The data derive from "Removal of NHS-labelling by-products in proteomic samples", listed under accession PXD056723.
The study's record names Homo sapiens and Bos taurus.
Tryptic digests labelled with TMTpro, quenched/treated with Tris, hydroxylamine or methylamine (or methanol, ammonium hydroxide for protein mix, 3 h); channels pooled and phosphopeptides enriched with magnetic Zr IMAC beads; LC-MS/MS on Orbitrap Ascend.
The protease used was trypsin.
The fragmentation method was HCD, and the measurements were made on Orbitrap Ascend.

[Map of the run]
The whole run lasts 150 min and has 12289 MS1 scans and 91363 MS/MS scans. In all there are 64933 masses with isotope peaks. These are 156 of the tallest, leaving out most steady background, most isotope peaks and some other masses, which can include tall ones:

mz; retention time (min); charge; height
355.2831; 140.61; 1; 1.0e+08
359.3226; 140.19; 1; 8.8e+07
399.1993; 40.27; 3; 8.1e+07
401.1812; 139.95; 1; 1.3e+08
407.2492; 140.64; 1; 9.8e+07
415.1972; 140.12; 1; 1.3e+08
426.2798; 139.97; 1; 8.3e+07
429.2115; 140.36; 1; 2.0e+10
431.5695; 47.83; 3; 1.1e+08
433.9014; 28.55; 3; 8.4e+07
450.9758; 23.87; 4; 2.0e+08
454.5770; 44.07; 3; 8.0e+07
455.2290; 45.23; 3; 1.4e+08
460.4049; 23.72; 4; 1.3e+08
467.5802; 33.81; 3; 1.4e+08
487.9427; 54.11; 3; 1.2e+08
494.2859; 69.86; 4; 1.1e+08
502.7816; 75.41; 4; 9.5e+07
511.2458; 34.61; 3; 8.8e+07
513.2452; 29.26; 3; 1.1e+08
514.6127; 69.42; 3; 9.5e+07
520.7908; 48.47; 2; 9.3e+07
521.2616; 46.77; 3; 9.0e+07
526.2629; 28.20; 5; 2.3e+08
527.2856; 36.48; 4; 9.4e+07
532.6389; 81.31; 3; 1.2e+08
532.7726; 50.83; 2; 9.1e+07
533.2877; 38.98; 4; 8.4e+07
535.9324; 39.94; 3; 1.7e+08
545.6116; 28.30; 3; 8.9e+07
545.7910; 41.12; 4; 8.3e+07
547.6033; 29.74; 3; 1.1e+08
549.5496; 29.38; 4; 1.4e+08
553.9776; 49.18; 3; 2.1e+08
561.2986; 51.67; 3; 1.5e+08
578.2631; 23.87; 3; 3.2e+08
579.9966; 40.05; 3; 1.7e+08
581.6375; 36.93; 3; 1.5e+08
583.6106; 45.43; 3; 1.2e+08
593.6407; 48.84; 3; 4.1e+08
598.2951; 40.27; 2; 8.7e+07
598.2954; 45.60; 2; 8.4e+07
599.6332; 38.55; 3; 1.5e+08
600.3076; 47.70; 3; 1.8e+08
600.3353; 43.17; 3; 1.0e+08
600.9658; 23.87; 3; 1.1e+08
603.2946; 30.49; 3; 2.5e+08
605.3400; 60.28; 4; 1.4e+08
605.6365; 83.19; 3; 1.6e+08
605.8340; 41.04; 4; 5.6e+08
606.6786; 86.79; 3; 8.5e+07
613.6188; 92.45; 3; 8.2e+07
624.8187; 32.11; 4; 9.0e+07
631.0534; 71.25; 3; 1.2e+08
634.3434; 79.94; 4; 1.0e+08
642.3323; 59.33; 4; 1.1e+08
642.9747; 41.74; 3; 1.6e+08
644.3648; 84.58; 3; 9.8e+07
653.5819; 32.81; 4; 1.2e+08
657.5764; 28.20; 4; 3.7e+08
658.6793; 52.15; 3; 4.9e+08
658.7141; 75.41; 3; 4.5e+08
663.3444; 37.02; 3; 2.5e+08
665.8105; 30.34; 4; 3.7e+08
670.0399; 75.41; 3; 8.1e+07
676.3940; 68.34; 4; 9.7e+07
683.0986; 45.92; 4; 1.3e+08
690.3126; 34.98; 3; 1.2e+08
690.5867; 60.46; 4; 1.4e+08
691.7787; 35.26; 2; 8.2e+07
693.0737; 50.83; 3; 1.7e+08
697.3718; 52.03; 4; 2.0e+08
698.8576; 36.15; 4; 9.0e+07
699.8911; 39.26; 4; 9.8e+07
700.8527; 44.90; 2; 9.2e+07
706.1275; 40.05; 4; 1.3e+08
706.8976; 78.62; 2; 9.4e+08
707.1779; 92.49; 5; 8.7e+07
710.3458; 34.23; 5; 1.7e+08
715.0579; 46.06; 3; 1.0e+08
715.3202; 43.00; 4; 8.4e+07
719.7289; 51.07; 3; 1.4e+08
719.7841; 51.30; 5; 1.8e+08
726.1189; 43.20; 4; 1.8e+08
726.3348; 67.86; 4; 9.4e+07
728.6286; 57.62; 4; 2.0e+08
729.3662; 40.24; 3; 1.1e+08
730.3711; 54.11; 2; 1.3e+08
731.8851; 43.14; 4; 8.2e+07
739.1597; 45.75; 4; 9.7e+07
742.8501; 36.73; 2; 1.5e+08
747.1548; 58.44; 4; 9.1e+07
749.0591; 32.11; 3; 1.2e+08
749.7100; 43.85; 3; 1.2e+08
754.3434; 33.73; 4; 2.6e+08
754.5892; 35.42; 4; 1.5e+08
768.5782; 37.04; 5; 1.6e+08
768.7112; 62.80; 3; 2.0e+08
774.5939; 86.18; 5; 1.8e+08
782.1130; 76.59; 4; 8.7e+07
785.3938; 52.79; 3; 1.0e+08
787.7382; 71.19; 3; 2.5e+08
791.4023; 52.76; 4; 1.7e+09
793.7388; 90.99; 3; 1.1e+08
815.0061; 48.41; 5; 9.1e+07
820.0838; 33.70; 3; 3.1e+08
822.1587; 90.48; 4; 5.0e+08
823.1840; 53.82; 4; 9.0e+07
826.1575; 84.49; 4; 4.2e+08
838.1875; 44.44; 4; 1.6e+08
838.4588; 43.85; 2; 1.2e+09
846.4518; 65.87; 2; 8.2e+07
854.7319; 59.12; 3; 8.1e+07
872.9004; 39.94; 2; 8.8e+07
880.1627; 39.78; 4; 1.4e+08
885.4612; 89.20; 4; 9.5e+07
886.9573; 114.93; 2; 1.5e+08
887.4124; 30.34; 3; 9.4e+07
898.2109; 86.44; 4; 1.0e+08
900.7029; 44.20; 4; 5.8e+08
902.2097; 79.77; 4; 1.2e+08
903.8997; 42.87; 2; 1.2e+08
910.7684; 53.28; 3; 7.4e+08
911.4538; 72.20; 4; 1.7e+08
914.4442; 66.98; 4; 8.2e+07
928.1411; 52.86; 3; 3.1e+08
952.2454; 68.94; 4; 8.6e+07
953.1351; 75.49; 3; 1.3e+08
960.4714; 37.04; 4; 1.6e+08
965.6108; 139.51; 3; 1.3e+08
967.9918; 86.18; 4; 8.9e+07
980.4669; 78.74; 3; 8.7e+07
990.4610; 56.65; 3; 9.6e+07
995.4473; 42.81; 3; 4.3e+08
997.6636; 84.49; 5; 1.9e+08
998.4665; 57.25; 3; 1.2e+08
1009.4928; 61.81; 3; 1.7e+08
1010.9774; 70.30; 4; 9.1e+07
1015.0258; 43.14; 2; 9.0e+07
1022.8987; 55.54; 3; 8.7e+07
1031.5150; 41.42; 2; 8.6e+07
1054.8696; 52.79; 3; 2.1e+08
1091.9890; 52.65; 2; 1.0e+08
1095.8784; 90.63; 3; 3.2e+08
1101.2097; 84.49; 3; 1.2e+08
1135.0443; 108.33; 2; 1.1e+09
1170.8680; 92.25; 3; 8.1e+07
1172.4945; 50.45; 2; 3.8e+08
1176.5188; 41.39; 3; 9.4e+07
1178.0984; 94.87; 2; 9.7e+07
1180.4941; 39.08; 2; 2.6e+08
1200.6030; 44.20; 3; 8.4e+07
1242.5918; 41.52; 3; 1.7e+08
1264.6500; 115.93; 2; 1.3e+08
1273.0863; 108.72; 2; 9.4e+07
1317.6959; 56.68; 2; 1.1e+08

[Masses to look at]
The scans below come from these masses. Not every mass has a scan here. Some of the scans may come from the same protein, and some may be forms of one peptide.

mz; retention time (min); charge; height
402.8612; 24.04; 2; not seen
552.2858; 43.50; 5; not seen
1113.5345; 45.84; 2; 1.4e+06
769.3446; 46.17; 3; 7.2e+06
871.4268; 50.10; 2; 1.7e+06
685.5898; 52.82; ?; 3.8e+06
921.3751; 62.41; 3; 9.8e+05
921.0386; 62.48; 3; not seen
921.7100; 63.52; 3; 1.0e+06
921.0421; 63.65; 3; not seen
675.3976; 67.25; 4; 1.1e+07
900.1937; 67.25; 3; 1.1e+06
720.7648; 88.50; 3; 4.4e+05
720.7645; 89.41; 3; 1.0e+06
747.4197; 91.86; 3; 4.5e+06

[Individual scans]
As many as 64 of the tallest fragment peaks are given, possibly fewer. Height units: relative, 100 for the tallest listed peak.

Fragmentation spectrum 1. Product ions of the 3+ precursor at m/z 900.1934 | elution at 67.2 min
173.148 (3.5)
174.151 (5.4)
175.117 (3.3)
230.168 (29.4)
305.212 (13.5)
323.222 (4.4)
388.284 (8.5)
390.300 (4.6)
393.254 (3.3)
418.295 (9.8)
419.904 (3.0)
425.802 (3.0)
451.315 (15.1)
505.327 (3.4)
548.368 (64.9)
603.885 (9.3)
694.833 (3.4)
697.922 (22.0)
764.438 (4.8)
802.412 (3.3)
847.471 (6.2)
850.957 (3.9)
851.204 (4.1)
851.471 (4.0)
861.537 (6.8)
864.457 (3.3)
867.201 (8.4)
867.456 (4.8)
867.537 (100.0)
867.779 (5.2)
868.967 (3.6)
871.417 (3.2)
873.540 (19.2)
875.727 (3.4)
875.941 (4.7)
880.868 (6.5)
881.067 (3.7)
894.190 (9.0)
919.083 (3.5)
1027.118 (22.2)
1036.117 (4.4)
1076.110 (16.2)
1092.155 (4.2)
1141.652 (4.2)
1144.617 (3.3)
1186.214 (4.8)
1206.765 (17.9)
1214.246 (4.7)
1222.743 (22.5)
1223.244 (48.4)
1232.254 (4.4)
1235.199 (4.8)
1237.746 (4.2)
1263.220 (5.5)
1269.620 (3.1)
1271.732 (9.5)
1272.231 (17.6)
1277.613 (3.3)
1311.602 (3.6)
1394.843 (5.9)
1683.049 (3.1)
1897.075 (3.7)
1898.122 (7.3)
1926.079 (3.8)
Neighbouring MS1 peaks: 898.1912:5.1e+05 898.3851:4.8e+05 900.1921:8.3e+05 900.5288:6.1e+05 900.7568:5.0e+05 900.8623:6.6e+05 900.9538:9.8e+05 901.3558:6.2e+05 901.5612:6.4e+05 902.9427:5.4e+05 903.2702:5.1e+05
Peak identities: y1 +K[+304.2071] 451.32, y2 +P 548.37, y4 +TD 764.44, y7 +PTK[+304.2071] 1394.84, y7²⁺ 697.92, b1 +[+304.2071]-I 418.30, b2 +S 505.33, b11²⁺ 1076.11, y12-H3PO4²⁺ 1092.16, b6-H3PO4 1206.77, b6-H3PO4²⁺ 603.89, b9-H3PO4²⁺ 919.08, b11-H3PO4²⁺ 1027.12, a1 390.30, parent-H3PO4³⁺ 867.54, parent-H2O³⁺ 894.19, int PTK[+304.2071]TD 847.47, cleaved tag 305.21
First choice: [+304.2071]-ISLSK[+304.2071]S[+79.9663]PTK[+304.2071]TDPK[+304.2071]
Conf.: 85%
Other candidates: [+304.2071]-ISLS[+79.9663]K[+304.2071]SPTK[+304.2071]TDPK[+304.2071], 10%
Source protein: DBIRD complex subunit ZNF326 (ZNF326, Q5BKZ1)

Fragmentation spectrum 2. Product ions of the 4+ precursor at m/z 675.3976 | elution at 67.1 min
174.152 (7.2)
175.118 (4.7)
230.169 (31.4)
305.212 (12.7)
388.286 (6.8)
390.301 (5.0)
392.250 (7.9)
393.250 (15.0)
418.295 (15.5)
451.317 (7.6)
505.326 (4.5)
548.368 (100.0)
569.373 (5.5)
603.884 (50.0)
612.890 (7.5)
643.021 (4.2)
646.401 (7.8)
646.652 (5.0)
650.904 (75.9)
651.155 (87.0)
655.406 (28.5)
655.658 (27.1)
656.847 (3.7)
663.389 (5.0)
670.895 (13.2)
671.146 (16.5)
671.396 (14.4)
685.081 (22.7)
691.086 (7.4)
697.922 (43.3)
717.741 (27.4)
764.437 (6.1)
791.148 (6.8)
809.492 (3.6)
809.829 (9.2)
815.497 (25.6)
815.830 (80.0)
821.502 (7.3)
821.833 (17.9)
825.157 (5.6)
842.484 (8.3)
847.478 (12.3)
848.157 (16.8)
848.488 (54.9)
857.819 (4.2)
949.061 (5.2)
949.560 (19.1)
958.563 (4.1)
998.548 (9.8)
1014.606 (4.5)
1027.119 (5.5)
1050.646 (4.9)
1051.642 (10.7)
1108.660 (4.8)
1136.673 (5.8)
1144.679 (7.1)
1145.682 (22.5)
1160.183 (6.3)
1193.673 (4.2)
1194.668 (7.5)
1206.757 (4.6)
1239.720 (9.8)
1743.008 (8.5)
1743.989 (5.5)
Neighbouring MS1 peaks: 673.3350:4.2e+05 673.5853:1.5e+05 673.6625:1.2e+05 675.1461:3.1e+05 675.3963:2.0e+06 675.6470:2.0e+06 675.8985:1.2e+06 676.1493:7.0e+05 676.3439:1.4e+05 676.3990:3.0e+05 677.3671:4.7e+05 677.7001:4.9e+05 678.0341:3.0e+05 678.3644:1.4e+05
The same neutral mass as scan 1, at another charge and at about the same time. Shared peaks include that scan's b1, b2, y1, y2, y4 and y7²⁺.
Peak identities: y1 +K[+304.2071] 451.32, y2 +P 548.37, y3 +D 663.39, y4 +T 764.44, y7²⁺ +PTK[+304.2071] 697.92, b1 +[+304.2071]-I 418.30, b2 +S 505.33, b5²⁺ +LSK[+304.2071] 569.37, b11³⁺ 717.74, b6-H3PO4 1206.76, b6-H3PO4²⁺ 603.88, b11-H3PO4²⁺ 1027.12, a1 390.30, parent-H3PO4⁴⁺ 650.90, parent-H2O⁴⁺ 670.90, parent-NH3⁴⁺ 671.15, int PTK[+304.2071]TD 847.48, cleaved tag 305.21, parent-H3PO4⁴⁺ 13C 651.16, parent-NH3⁴⁺ 13C 671.40
First choice: [+304.2071]-ISLSK[+304.2071]S[+79.9663]PTK[+304.2071]TDPK[+304.2071]
Conf.: 98%
Source protein: DBIRD complex subunit ZNF326 (ZNF326, Q5BKZ1)

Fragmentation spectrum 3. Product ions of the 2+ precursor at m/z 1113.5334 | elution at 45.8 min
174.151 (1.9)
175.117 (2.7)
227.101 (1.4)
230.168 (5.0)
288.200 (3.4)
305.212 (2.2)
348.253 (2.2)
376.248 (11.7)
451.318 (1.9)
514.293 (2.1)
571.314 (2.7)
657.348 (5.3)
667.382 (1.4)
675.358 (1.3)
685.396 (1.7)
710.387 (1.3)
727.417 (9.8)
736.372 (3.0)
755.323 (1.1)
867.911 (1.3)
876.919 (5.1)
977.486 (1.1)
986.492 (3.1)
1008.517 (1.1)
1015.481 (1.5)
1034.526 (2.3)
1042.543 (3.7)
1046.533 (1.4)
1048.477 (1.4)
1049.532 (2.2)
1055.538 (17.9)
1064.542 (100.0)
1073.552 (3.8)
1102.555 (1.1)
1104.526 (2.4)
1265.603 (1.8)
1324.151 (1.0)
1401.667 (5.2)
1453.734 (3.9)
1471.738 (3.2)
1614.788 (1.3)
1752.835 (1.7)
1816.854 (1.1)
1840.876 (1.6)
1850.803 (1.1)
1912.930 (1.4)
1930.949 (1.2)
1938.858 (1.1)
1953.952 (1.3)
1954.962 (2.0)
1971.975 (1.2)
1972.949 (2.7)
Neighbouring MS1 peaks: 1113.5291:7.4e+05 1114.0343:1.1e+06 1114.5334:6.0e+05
Peak identities: y1 +R 175.12, y2 +L 288.20, y4 +PE 514.29, y6 +GR 727.42, y14 1471.74, y14²⁺ 736.37, y17 +PS[+79.9663]D 1850.80, b1 +[+304.2071]-A 376.25, b4 +PS[+79.9663]D 755.32, b16 1938.86, y6-NH3 710.39, y9-H2O 1008.52, y14-H2O 1453.73, y17-H3PO4 1752.84, y17-H3PO4²⁺ 876.92, b4-H3PO4 657.35, b9-H3PO4 1102.56, b12-H3PO4 1401.67, b14-H3PO4 1614.79, b16-H3PO4 1840.88, b17-H3PO4 1953.95, b17-H3PO4²⁺ 977.49, a1 348.25, parent-H3PO4²⁺ 1064.54, parent-H2O²⁺ 1104.53, int PE 227.10, cleaved tag 305.21, b17-H3PO4 13C 1954.96
First choice: [+304.2071]-APS[+79.9663]DSSLGTPSDGRPELR
Conf.: 80%
Source protein: Cdc42-interacting protein 4 (TRIP10, Q15642), if the peptide is right

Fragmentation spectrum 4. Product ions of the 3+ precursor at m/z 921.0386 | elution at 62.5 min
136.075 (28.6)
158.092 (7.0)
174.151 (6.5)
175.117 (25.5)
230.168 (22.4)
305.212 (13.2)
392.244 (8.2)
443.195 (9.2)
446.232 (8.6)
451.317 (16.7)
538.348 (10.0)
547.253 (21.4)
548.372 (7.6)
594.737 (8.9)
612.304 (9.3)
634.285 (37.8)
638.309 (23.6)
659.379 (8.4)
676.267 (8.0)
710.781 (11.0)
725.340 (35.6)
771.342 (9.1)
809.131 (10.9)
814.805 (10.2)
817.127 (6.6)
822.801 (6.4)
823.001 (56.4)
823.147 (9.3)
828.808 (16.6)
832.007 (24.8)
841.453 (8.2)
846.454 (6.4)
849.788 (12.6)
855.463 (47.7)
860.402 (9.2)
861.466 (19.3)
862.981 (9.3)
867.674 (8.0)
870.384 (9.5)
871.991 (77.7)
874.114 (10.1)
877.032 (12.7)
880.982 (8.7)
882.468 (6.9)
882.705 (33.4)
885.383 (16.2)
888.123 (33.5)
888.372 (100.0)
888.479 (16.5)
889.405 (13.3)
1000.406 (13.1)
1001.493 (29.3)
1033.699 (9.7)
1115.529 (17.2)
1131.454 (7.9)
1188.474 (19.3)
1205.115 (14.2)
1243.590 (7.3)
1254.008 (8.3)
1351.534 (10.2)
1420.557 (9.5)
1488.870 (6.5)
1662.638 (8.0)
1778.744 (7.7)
Peak identities: y1 +R 175.12, y7 547.25, y8 +S 634.29, y9 +H 771.34, y10 +N 885.38, y10²⁺ 443.20, y11 +D 1000.41, y12 +M 1131.45, y13 +G 1188.47, y13²⁺ 594.74, y14 +Y 1351.53, y14²⁺ 676.27, b1 +[+304.2071]-S 392.24, b3 +MD 638.31, b4 +S 725.34, b6 +YL 1001.49, b7 +N 1115.53, b8 +Q 1243.59, y1-NH3 158.09, y15-H3PO4 1420.56, y15-H3PO4²⁺ 710.78, y17-H3PO4 1662.64, b5-H2O 870.38, b13-H3PO4 1778.74, parent-H3PO4³⁺ 888.37, immonium Y 136.08, cleaved tag 305.21
First choice: [+304.2071]-SMDSYLNQS[+79.9663]YGMDNHSGGGGGSR
Conf.: 99%
Source protein: DBIRD complex subunit ZNF326 (ZNF326, Q5BKZ1)

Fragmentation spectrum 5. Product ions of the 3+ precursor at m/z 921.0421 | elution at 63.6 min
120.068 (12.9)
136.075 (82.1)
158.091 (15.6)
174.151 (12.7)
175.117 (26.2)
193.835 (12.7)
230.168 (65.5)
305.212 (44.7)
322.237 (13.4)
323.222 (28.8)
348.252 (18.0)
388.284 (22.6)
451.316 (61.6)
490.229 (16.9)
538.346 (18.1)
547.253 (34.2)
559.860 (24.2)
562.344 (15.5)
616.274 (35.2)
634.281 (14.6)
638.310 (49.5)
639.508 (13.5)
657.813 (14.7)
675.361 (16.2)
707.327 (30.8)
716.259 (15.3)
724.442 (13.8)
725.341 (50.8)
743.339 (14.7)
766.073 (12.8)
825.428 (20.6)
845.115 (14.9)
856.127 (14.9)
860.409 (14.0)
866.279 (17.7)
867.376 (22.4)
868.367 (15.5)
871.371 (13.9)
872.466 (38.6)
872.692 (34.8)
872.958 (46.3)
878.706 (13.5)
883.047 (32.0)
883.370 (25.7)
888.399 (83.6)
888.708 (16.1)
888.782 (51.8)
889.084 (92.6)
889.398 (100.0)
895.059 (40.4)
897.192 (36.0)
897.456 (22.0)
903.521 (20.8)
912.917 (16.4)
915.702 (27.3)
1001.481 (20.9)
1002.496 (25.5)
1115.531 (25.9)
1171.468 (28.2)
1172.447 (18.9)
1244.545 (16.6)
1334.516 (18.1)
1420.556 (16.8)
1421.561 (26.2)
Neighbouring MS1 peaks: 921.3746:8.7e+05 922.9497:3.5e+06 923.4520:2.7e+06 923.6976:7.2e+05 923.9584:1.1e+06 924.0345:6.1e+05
The same precursor as scan 4. A modification may sit on another residue here, which would move the fragments between the two sites. Shared peaks include that scan's b3, b4, b6, b7, y1 and y7.
Peak identities: y1 +R 175.12, y6 490.23, y7 +G 547.25, y14²⁺ 716.26, b3 +[+304.2071]-SMD 638.31, b4 +S 725.34, b5 +Y 888.40, b6 +L 1001.48, b7 +N 1115.53, y1-NH3 158.09, y8-H3PO4 616.27, y10-H3PO4 867.38, y15-H3PO4 1420.56, b4-H2O 707.33, a5 860.41, immonium Y 136.08, cleaved tag 305.21, y15-H3PO4 13C 1421.56
First choice: [+304.2071]-SMDSYLNQSYGMDNHS[+79.9663]GGGGGSR
Conf.: 98%
Source protein: DBIRD complex subunit ZNF326 (ZNF326, Q5BKZ1)

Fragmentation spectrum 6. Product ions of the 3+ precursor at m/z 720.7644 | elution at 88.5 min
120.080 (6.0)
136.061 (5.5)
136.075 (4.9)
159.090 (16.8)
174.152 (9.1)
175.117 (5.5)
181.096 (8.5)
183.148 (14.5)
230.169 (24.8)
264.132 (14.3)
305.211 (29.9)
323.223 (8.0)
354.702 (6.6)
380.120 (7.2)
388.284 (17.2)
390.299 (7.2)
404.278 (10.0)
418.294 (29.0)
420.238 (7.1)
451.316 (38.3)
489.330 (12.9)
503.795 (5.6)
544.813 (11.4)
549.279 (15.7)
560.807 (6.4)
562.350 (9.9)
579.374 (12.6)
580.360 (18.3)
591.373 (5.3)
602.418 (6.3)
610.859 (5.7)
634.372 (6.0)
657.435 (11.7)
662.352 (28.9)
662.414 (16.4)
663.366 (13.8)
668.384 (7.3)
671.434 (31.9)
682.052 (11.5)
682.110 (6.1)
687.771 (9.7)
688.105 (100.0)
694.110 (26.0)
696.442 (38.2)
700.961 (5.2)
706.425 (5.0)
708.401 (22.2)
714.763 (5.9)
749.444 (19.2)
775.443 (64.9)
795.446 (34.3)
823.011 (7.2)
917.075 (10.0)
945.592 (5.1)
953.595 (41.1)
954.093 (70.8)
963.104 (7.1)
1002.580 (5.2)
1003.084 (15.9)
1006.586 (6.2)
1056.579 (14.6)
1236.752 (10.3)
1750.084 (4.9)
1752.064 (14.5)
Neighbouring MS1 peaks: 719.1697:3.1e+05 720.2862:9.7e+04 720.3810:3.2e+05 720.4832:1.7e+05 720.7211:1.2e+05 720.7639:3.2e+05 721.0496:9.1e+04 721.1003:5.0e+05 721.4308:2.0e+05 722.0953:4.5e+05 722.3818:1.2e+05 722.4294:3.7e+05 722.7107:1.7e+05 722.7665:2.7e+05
Peak identities: y1 +K[+304.2071] 451.32, y3 +PN 662.41, y4 +S 749.44, y5²⁺ +K[+304.2071] 591.37, y7²⁺ +PL 696.44, b1 +[+304.2071]-I 418.29, b2 +A 489.33, b3 +I 602.42, b7²⁺ 706.43, y10-H3PO4²⁺ 823.01, b4-H3PO4 671.43, b7-H3PO4²⁺ 657.44, b8-H3PO4²⁺ 700.96, a1 390.30, parent-H3PO4³⁺ 688.11, parent-H2O³⁺ 714.76, cleaved tag 305.21
First choice: [+304.2071]-IAIS[+79.9663]PLK[+304.2071]SPNK[+304.2071]
Conf.: 99%
Source protein: Protein lin-54 homolog (LIN54, Q6MZP7)

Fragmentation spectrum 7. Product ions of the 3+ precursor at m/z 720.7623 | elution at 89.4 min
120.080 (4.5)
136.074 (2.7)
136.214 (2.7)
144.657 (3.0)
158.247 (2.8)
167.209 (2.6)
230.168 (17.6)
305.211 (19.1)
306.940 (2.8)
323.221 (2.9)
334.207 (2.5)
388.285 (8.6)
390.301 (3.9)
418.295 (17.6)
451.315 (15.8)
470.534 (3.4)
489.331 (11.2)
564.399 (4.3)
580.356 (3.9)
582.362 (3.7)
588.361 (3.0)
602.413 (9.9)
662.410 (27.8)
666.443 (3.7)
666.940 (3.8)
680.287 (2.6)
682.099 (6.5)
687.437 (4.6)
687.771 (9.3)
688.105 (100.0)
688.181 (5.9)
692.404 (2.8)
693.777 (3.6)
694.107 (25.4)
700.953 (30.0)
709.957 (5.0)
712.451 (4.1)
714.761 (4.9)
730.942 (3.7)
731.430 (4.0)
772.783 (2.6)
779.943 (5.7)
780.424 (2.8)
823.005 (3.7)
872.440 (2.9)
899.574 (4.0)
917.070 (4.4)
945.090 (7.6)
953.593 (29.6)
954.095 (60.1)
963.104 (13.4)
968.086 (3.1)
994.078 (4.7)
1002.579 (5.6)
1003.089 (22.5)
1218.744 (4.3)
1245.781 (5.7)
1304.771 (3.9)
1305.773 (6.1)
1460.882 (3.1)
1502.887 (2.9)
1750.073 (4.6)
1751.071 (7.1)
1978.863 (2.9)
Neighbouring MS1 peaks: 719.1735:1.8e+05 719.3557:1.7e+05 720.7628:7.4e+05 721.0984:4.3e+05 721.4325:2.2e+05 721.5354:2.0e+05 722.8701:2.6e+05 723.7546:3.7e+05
The same precursor as scan 6. A modification may sit on another residue here, which would move the fragments between the two sites. Shared peaks include that scan's b1, b2, b3, y1 and y3.
Peak identities: y1 +K[+304.2071] 451.32, y3 +PN 662.41, y8²⁺ 779.94, b1 +[+304.2071]-I 418.30, b2 +A 489.33, b3 +I 602.41, b6 +SPL 899.57, b7²⁺ +K[+304.2071] 666.44, y4-H3PO4 731.43, y5-H3PO4²⁺ 582.36, y7-H3PO4²⁺ 687.44, y8-H3PO4 1460.88, y10-H3PO4²⁺ 823.01, b8-H3PO4²⁺ 700.95, a1 390.30, parent-H3PO4³⁺ 688.11, parent-H2O³⁺ 714.76, cleaved tag 305.21, b7²⁺ 13C 666.94
First choice: [+304.2071]-IAISPLK[+304.2071]S[+79.9663]PNK[+304.2071]
Conf.: 99%
Source protein: Protein lin-54 homolog (LIN54, Q6MZP7)

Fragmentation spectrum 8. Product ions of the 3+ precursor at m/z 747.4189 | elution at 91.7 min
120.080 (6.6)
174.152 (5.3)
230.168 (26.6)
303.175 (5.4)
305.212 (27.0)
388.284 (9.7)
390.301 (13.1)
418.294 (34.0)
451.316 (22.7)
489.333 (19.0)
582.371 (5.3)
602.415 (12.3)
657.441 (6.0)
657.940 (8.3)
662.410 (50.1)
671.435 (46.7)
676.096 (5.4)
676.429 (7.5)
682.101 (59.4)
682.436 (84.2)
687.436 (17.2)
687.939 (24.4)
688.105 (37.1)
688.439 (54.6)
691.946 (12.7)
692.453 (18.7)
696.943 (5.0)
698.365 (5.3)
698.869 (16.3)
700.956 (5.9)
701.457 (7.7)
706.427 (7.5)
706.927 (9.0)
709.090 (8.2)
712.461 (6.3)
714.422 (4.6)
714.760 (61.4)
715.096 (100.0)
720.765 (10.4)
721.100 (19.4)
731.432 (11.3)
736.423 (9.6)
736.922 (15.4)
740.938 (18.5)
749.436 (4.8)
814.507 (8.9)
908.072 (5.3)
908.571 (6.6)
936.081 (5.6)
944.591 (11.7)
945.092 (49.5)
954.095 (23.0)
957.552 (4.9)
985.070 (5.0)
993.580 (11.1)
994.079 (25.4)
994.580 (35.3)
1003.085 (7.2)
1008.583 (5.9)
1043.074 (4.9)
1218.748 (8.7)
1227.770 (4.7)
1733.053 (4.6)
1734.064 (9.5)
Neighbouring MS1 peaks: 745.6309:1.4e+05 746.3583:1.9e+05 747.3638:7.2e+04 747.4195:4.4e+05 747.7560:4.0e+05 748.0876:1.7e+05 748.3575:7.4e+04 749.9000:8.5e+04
Relative to scan 6, the neutral mass is about 79.96 Da heavier. Shared peaks include scan 6's b1, b2, b3, b7²⁺, y1 and y3. Shifted by that mass, divided by the ion's charge: scan 6's y7²⁺ to 736.42.
Peak identities: y1 +K[+304.2071] 451.32, y3 +PN 662.41, y7²⁺ 736.42, b1 +[+304.2071]-I 418.29, b2 +A 489.33, b3 +I 602.42, b7²⁺ 706.43, y4-H3PO4 731.43, y5-H3PO4²⁺ 582.37, y7-H3PO4²⁺ 687.44, b4-H3PO4 671.44, b7-H3PO4²⁺ 657.44, b8-H3PO4²⁺ 740.94, a1 390.30, parent-H3PO4³⁺ 714.76, cleaved tag 305.21, b7-H3PO4²⁺ 13C 657.94, y7-H3PO4²⁺ 13C 687.94, b7²⁺ 13C 706.93, parent-H3PO4³⁺ 13C 715.10, y7²⁺ 13C 736.92
First choice: [+304.2071]-IAIS[+79.9663]PLK[+304.2071]S[+79.9663]PNK[+304.2071]
Conf.: 99%
Source protein: Protein lin-54 homolog (LIN54, Q6MZP7)

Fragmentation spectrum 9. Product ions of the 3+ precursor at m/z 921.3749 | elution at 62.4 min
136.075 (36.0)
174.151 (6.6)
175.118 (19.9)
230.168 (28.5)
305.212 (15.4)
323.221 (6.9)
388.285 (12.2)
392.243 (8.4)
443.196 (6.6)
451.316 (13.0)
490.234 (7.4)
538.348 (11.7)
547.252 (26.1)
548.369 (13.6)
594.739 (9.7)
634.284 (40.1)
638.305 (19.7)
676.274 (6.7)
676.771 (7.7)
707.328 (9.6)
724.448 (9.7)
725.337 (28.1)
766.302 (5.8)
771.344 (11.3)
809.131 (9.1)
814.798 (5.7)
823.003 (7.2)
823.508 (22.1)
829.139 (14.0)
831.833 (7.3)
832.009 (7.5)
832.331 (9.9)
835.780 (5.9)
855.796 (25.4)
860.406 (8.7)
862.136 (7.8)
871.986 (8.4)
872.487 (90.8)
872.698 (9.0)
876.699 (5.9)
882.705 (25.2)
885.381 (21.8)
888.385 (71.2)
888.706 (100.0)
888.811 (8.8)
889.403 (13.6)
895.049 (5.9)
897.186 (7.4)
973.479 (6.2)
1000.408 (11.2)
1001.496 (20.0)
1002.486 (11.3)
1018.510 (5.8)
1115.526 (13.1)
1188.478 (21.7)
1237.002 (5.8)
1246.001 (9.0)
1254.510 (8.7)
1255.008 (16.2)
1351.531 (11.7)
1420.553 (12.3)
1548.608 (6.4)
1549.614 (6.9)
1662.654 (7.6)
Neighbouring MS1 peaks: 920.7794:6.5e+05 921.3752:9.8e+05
Peak identities: y1 +R 175.12, y6 490.23, y7 +G 547.25, y8 +S 634.28, y9 +H 771.34, y10 +N 885.38, y10²⁺ 443.20, y11 +D 1000.41, y13 +GM 1188.48, y13²⁺ 594.74, y14 +Y 1351.53, y14²⁺ 676.27, b1 +[+304.2071]-S 392.24, b3 +MD 638.31, b4 +S 725.34, b6 +YL 1001.50, b7 +N 1115.53, y15-H3PO4 1420.55, y16-H3PO4 1548.61, y16-H2O²⁺ 814.80, y17-H3PO4 1662.65, y17-H3PO4²⁺ 831.83, b4-H2O 707.33, parent-H3PO4³⁺ 888.39, immonium Y 136.08, cleaved tag 305.21, y14²⁺ 13C 676.77, y17-H3PO4²⁺ 13C 832.33, y16-H3PO4 13C 1549.61
First choice: [+304.2071]-SMDSYLNQS[+79.9663]YGMDNHSGGGGGSR with an M+1 precursor
Conf.: 99%
Source protein: DBIRD complex subunit ZNF326 (ZNF326, Q5BKZ1)

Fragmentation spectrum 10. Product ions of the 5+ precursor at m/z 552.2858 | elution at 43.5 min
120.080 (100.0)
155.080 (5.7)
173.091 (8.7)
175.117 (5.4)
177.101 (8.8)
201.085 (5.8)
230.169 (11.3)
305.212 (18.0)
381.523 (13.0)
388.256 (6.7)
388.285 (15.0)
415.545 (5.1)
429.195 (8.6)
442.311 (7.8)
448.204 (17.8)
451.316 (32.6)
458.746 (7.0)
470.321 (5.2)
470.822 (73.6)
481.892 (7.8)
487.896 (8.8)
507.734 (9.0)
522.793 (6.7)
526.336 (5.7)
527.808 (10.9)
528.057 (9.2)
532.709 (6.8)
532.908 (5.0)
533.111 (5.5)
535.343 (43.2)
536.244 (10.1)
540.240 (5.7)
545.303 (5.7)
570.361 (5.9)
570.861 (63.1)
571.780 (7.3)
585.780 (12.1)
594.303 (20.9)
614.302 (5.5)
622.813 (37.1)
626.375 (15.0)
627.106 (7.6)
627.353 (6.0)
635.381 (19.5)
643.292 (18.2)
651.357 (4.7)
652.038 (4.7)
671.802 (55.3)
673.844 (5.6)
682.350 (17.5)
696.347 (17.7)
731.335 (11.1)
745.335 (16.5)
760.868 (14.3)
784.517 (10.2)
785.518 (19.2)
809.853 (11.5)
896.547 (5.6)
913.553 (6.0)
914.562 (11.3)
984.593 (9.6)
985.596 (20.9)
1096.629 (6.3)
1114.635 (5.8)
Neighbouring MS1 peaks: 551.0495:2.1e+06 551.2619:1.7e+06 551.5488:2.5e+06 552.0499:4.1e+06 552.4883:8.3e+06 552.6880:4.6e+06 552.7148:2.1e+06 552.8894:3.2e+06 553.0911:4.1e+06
Peak identities: -
First choice: no confident match

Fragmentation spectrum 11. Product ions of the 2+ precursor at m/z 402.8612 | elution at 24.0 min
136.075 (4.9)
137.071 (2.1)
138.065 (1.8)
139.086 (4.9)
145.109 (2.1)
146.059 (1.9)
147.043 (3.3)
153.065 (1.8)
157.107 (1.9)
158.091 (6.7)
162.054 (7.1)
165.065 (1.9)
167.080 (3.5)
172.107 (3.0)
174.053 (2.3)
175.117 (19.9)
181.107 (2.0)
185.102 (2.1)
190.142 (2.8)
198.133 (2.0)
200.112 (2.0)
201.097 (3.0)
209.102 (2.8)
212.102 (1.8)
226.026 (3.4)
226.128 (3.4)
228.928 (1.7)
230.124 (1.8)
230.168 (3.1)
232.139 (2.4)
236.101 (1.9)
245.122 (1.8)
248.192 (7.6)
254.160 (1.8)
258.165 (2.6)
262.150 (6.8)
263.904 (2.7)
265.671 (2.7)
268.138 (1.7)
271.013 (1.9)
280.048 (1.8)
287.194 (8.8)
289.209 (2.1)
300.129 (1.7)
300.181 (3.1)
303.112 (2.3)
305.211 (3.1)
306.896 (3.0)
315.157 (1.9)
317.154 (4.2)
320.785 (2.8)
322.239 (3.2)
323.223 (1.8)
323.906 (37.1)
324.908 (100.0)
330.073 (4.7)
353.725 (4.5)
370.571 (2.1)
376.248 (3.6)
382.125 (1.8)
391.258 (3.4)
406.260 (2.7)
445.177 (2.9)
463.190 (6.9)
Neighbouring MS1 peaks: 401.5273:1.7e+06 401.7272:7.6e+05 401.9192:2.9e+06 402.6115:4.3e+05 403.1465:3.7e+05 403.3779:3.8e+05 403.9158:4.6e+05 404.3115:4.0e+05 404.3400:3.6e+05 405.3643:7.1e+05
Peak identities: -
First choice: unassigned

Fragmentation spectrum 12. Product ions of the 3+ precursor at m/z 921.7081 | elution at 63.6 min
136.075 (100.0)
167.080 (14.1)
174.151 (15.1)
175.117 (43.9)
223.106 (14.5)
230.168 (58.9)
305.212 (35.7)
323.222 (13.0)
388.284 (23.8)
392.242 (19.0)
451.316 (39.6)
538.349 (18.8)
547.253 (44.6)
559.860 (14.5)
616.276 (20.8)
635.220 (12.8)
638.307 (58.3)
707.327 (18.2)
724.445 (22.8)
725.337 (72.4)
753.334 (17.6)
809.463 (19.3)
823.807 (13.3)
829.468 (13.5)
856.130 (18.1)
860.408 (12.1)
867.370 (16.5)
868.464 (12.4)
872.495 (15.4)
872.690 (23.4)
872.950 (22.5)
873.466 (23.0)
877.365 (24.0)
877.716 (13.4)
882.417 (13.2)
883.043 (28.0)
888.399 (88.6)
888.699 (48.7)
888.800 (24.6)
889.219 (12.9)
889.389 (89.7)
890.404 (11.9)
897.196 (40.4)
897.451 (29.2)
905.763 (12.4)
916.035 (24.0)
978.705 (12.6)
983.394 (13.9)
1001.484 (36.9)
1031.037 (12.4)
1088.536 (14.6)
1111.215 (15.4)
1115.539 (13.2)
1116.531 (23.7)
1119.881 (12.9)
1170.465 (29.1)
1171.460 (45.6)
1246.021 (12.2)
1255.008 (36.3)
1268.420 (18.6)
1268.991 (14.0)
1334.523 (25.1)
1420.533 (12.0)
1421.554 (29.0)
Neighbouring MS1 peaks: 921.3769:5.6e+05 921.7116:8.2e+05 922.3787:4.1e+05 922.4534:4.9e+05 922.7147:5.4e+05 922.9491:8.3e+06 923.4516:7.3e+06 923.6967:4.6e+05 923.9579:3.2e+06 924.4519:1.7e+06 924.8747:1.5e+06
Peak identities: y1 +R 175.12, y7 547.25, b1 +[+304.2071]-S 392.24, b3 +MD 638.31, b4 +S 725.34, b5 +Y 888.40, b6 +L 1001.48, y8-H3PO4 616.28, y9-H3PO4 753.33, y10-H3PO4 867.37, y13-H3PO4 1170.47, b4-H2O 707.33, a5 860.41, immonium Y 136.08, cleaved tag 305.21, y13-H3PO4 13C 1171.46
First choice: [+304.2071]-SMDSYLNQSYGMDNHS[+79.9663]GGGGGSR with an M+2 precursor
Conf.: 95%
Source protein: DBIRD complex subunit ZNF326 (ZNF326, Q5BKZ1)

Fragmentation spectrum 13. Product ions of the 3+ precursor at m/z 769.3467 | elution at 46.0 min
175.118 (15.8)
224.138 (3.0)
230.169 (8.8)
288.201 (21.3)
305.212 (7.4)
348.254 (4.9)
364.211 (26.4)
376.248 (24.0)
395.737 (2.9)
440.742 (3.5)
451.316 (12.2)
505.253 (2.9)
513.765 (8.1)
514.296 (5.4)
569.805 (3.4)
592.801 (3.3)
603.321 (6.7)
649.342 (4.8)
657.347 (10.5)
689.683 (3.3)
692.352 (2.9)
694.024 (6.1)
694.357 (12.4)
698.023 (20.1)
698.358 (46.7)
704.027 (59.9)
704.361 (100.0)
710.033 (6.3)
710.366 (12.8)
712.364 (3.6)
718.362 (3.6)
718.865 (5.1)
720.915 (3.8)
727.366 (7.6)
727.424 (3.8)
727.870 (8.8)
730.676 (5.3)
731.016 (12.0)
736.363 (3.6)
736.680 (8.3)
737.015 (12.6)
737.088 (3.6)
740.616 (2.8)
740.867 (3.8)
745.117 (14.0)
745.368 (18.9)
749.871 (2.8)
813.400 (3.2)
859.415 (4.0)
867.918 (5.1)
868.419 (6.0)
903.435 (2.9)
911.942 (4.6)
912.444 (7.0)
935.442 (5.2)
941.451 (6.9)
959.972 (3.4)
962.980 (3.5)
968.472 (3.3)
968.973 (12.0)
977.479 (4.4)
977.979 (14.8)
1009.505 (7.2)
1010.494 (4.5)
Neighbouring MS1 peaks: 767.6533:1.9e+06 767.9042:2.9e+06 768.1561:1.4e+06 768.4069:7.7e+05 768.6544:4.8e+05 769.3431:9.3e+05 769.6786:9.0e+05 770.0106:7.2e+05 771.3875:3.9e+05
Peak identities: y1 +R 175.12, y2 +L 288.20, y4 +PE 514.30, y6²⁺ +GR 364.21, y9²⁺ +PSD 513.77, y11²⁺ +GT 592.80, y12²⁺ +L 649.34, b1 +[+304.2071]-A 376.25, y8-NH3 912.44, y9-NH3 1009.51, y9-NH3²⁺ 505.25, y14-H3PO4²⁺ 727.37, b4-H3PO4 657.35, a1 348.25, parent-H3PO4³⁺ 736.68, cleaved tag 305.21, y14-H3PO4²⁺ 13C 727.87, parent-H3PO4³⁺ 13C 737.02
First choice: [+304.2071]-APS[+79.9663]DSS[+79.9663]LGTPSDGRPELR
Conf.: 65%
Other candidates: [+304.2071]-APS[+79.9663]DS[+79.9663]SLGTPSDGRPELR, 35%
Source protein: Cdc42-interacting protein 4 (TRIP10, Q15642)

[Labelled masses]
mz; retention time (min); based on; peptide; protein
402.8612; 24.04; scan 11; no label; -
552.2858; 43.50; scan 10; no label; -
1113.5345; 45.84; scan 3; [+304.2071]-APS[+79.9663]DSSLGTPSDGRPELR (uncertain); TRIP10, if the peptide is right
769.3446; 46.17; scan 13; [+304.2071]-APS[+79.9663]DSS[+79.9663]LGTPSDGRPELR (site uncertain); TRIP10
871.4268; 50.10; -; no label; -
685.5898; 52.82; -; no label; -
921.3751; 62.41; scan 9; [+304.2071]-SMDSYLNQS[+79.9663]YGMDNHSGGGGGSR with an M+1 precursor; ZNF326
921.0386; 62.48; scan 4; [+304.2071]-SMDSYLNQS[+79.9663]YGMDNHSGGGGGSR; ZNF326
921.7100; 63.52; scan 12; [+304.2071]-SMDSYLNQSYGMDNHS[+79.9663]GGGGGSR with an M+2 precursor; ZNF326
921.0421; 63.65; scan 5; [+304.2071]-SMDSYLNQSYGMDNHS[+79.9663]GGGGGSR; ZNF326
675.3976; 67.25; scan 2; [+304.2071]-ISLSK[+304.2071]S[+79.9663]PTK[+304.2071]TDPK[+304.2071]; ZNF326
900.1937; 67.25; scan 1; [+304.2071]-ISLSK[+304.2071]S[+79.9663]PTK[+304.2071]TDPK[+304.2071] (site uncertain); ZNF326
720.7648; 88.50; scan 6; [+304.2071]-IAIS[+79.9663]PLK[+304.2071]SPNK[+304.2071]; LIN54
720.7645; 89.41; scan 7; [+304.2071]-IAISPLK[+304.2071]S[+79.9663]PNK[+304.2071]; LIN54
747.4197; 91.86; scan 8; [+304.2071]-IAIS[+79.9663]PLK[+304.2071]S[+79.9663]PNK[+304.2071]; LIN54

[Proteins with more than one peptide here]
- Scans 1, 2, 4, 5, 9 and 12: 2 peptides of DBIRD complex subunit ZNF326 (ZNF326, Q5BKZ1). These scans cover residues 48-70 and 265-277 of its 582 residues.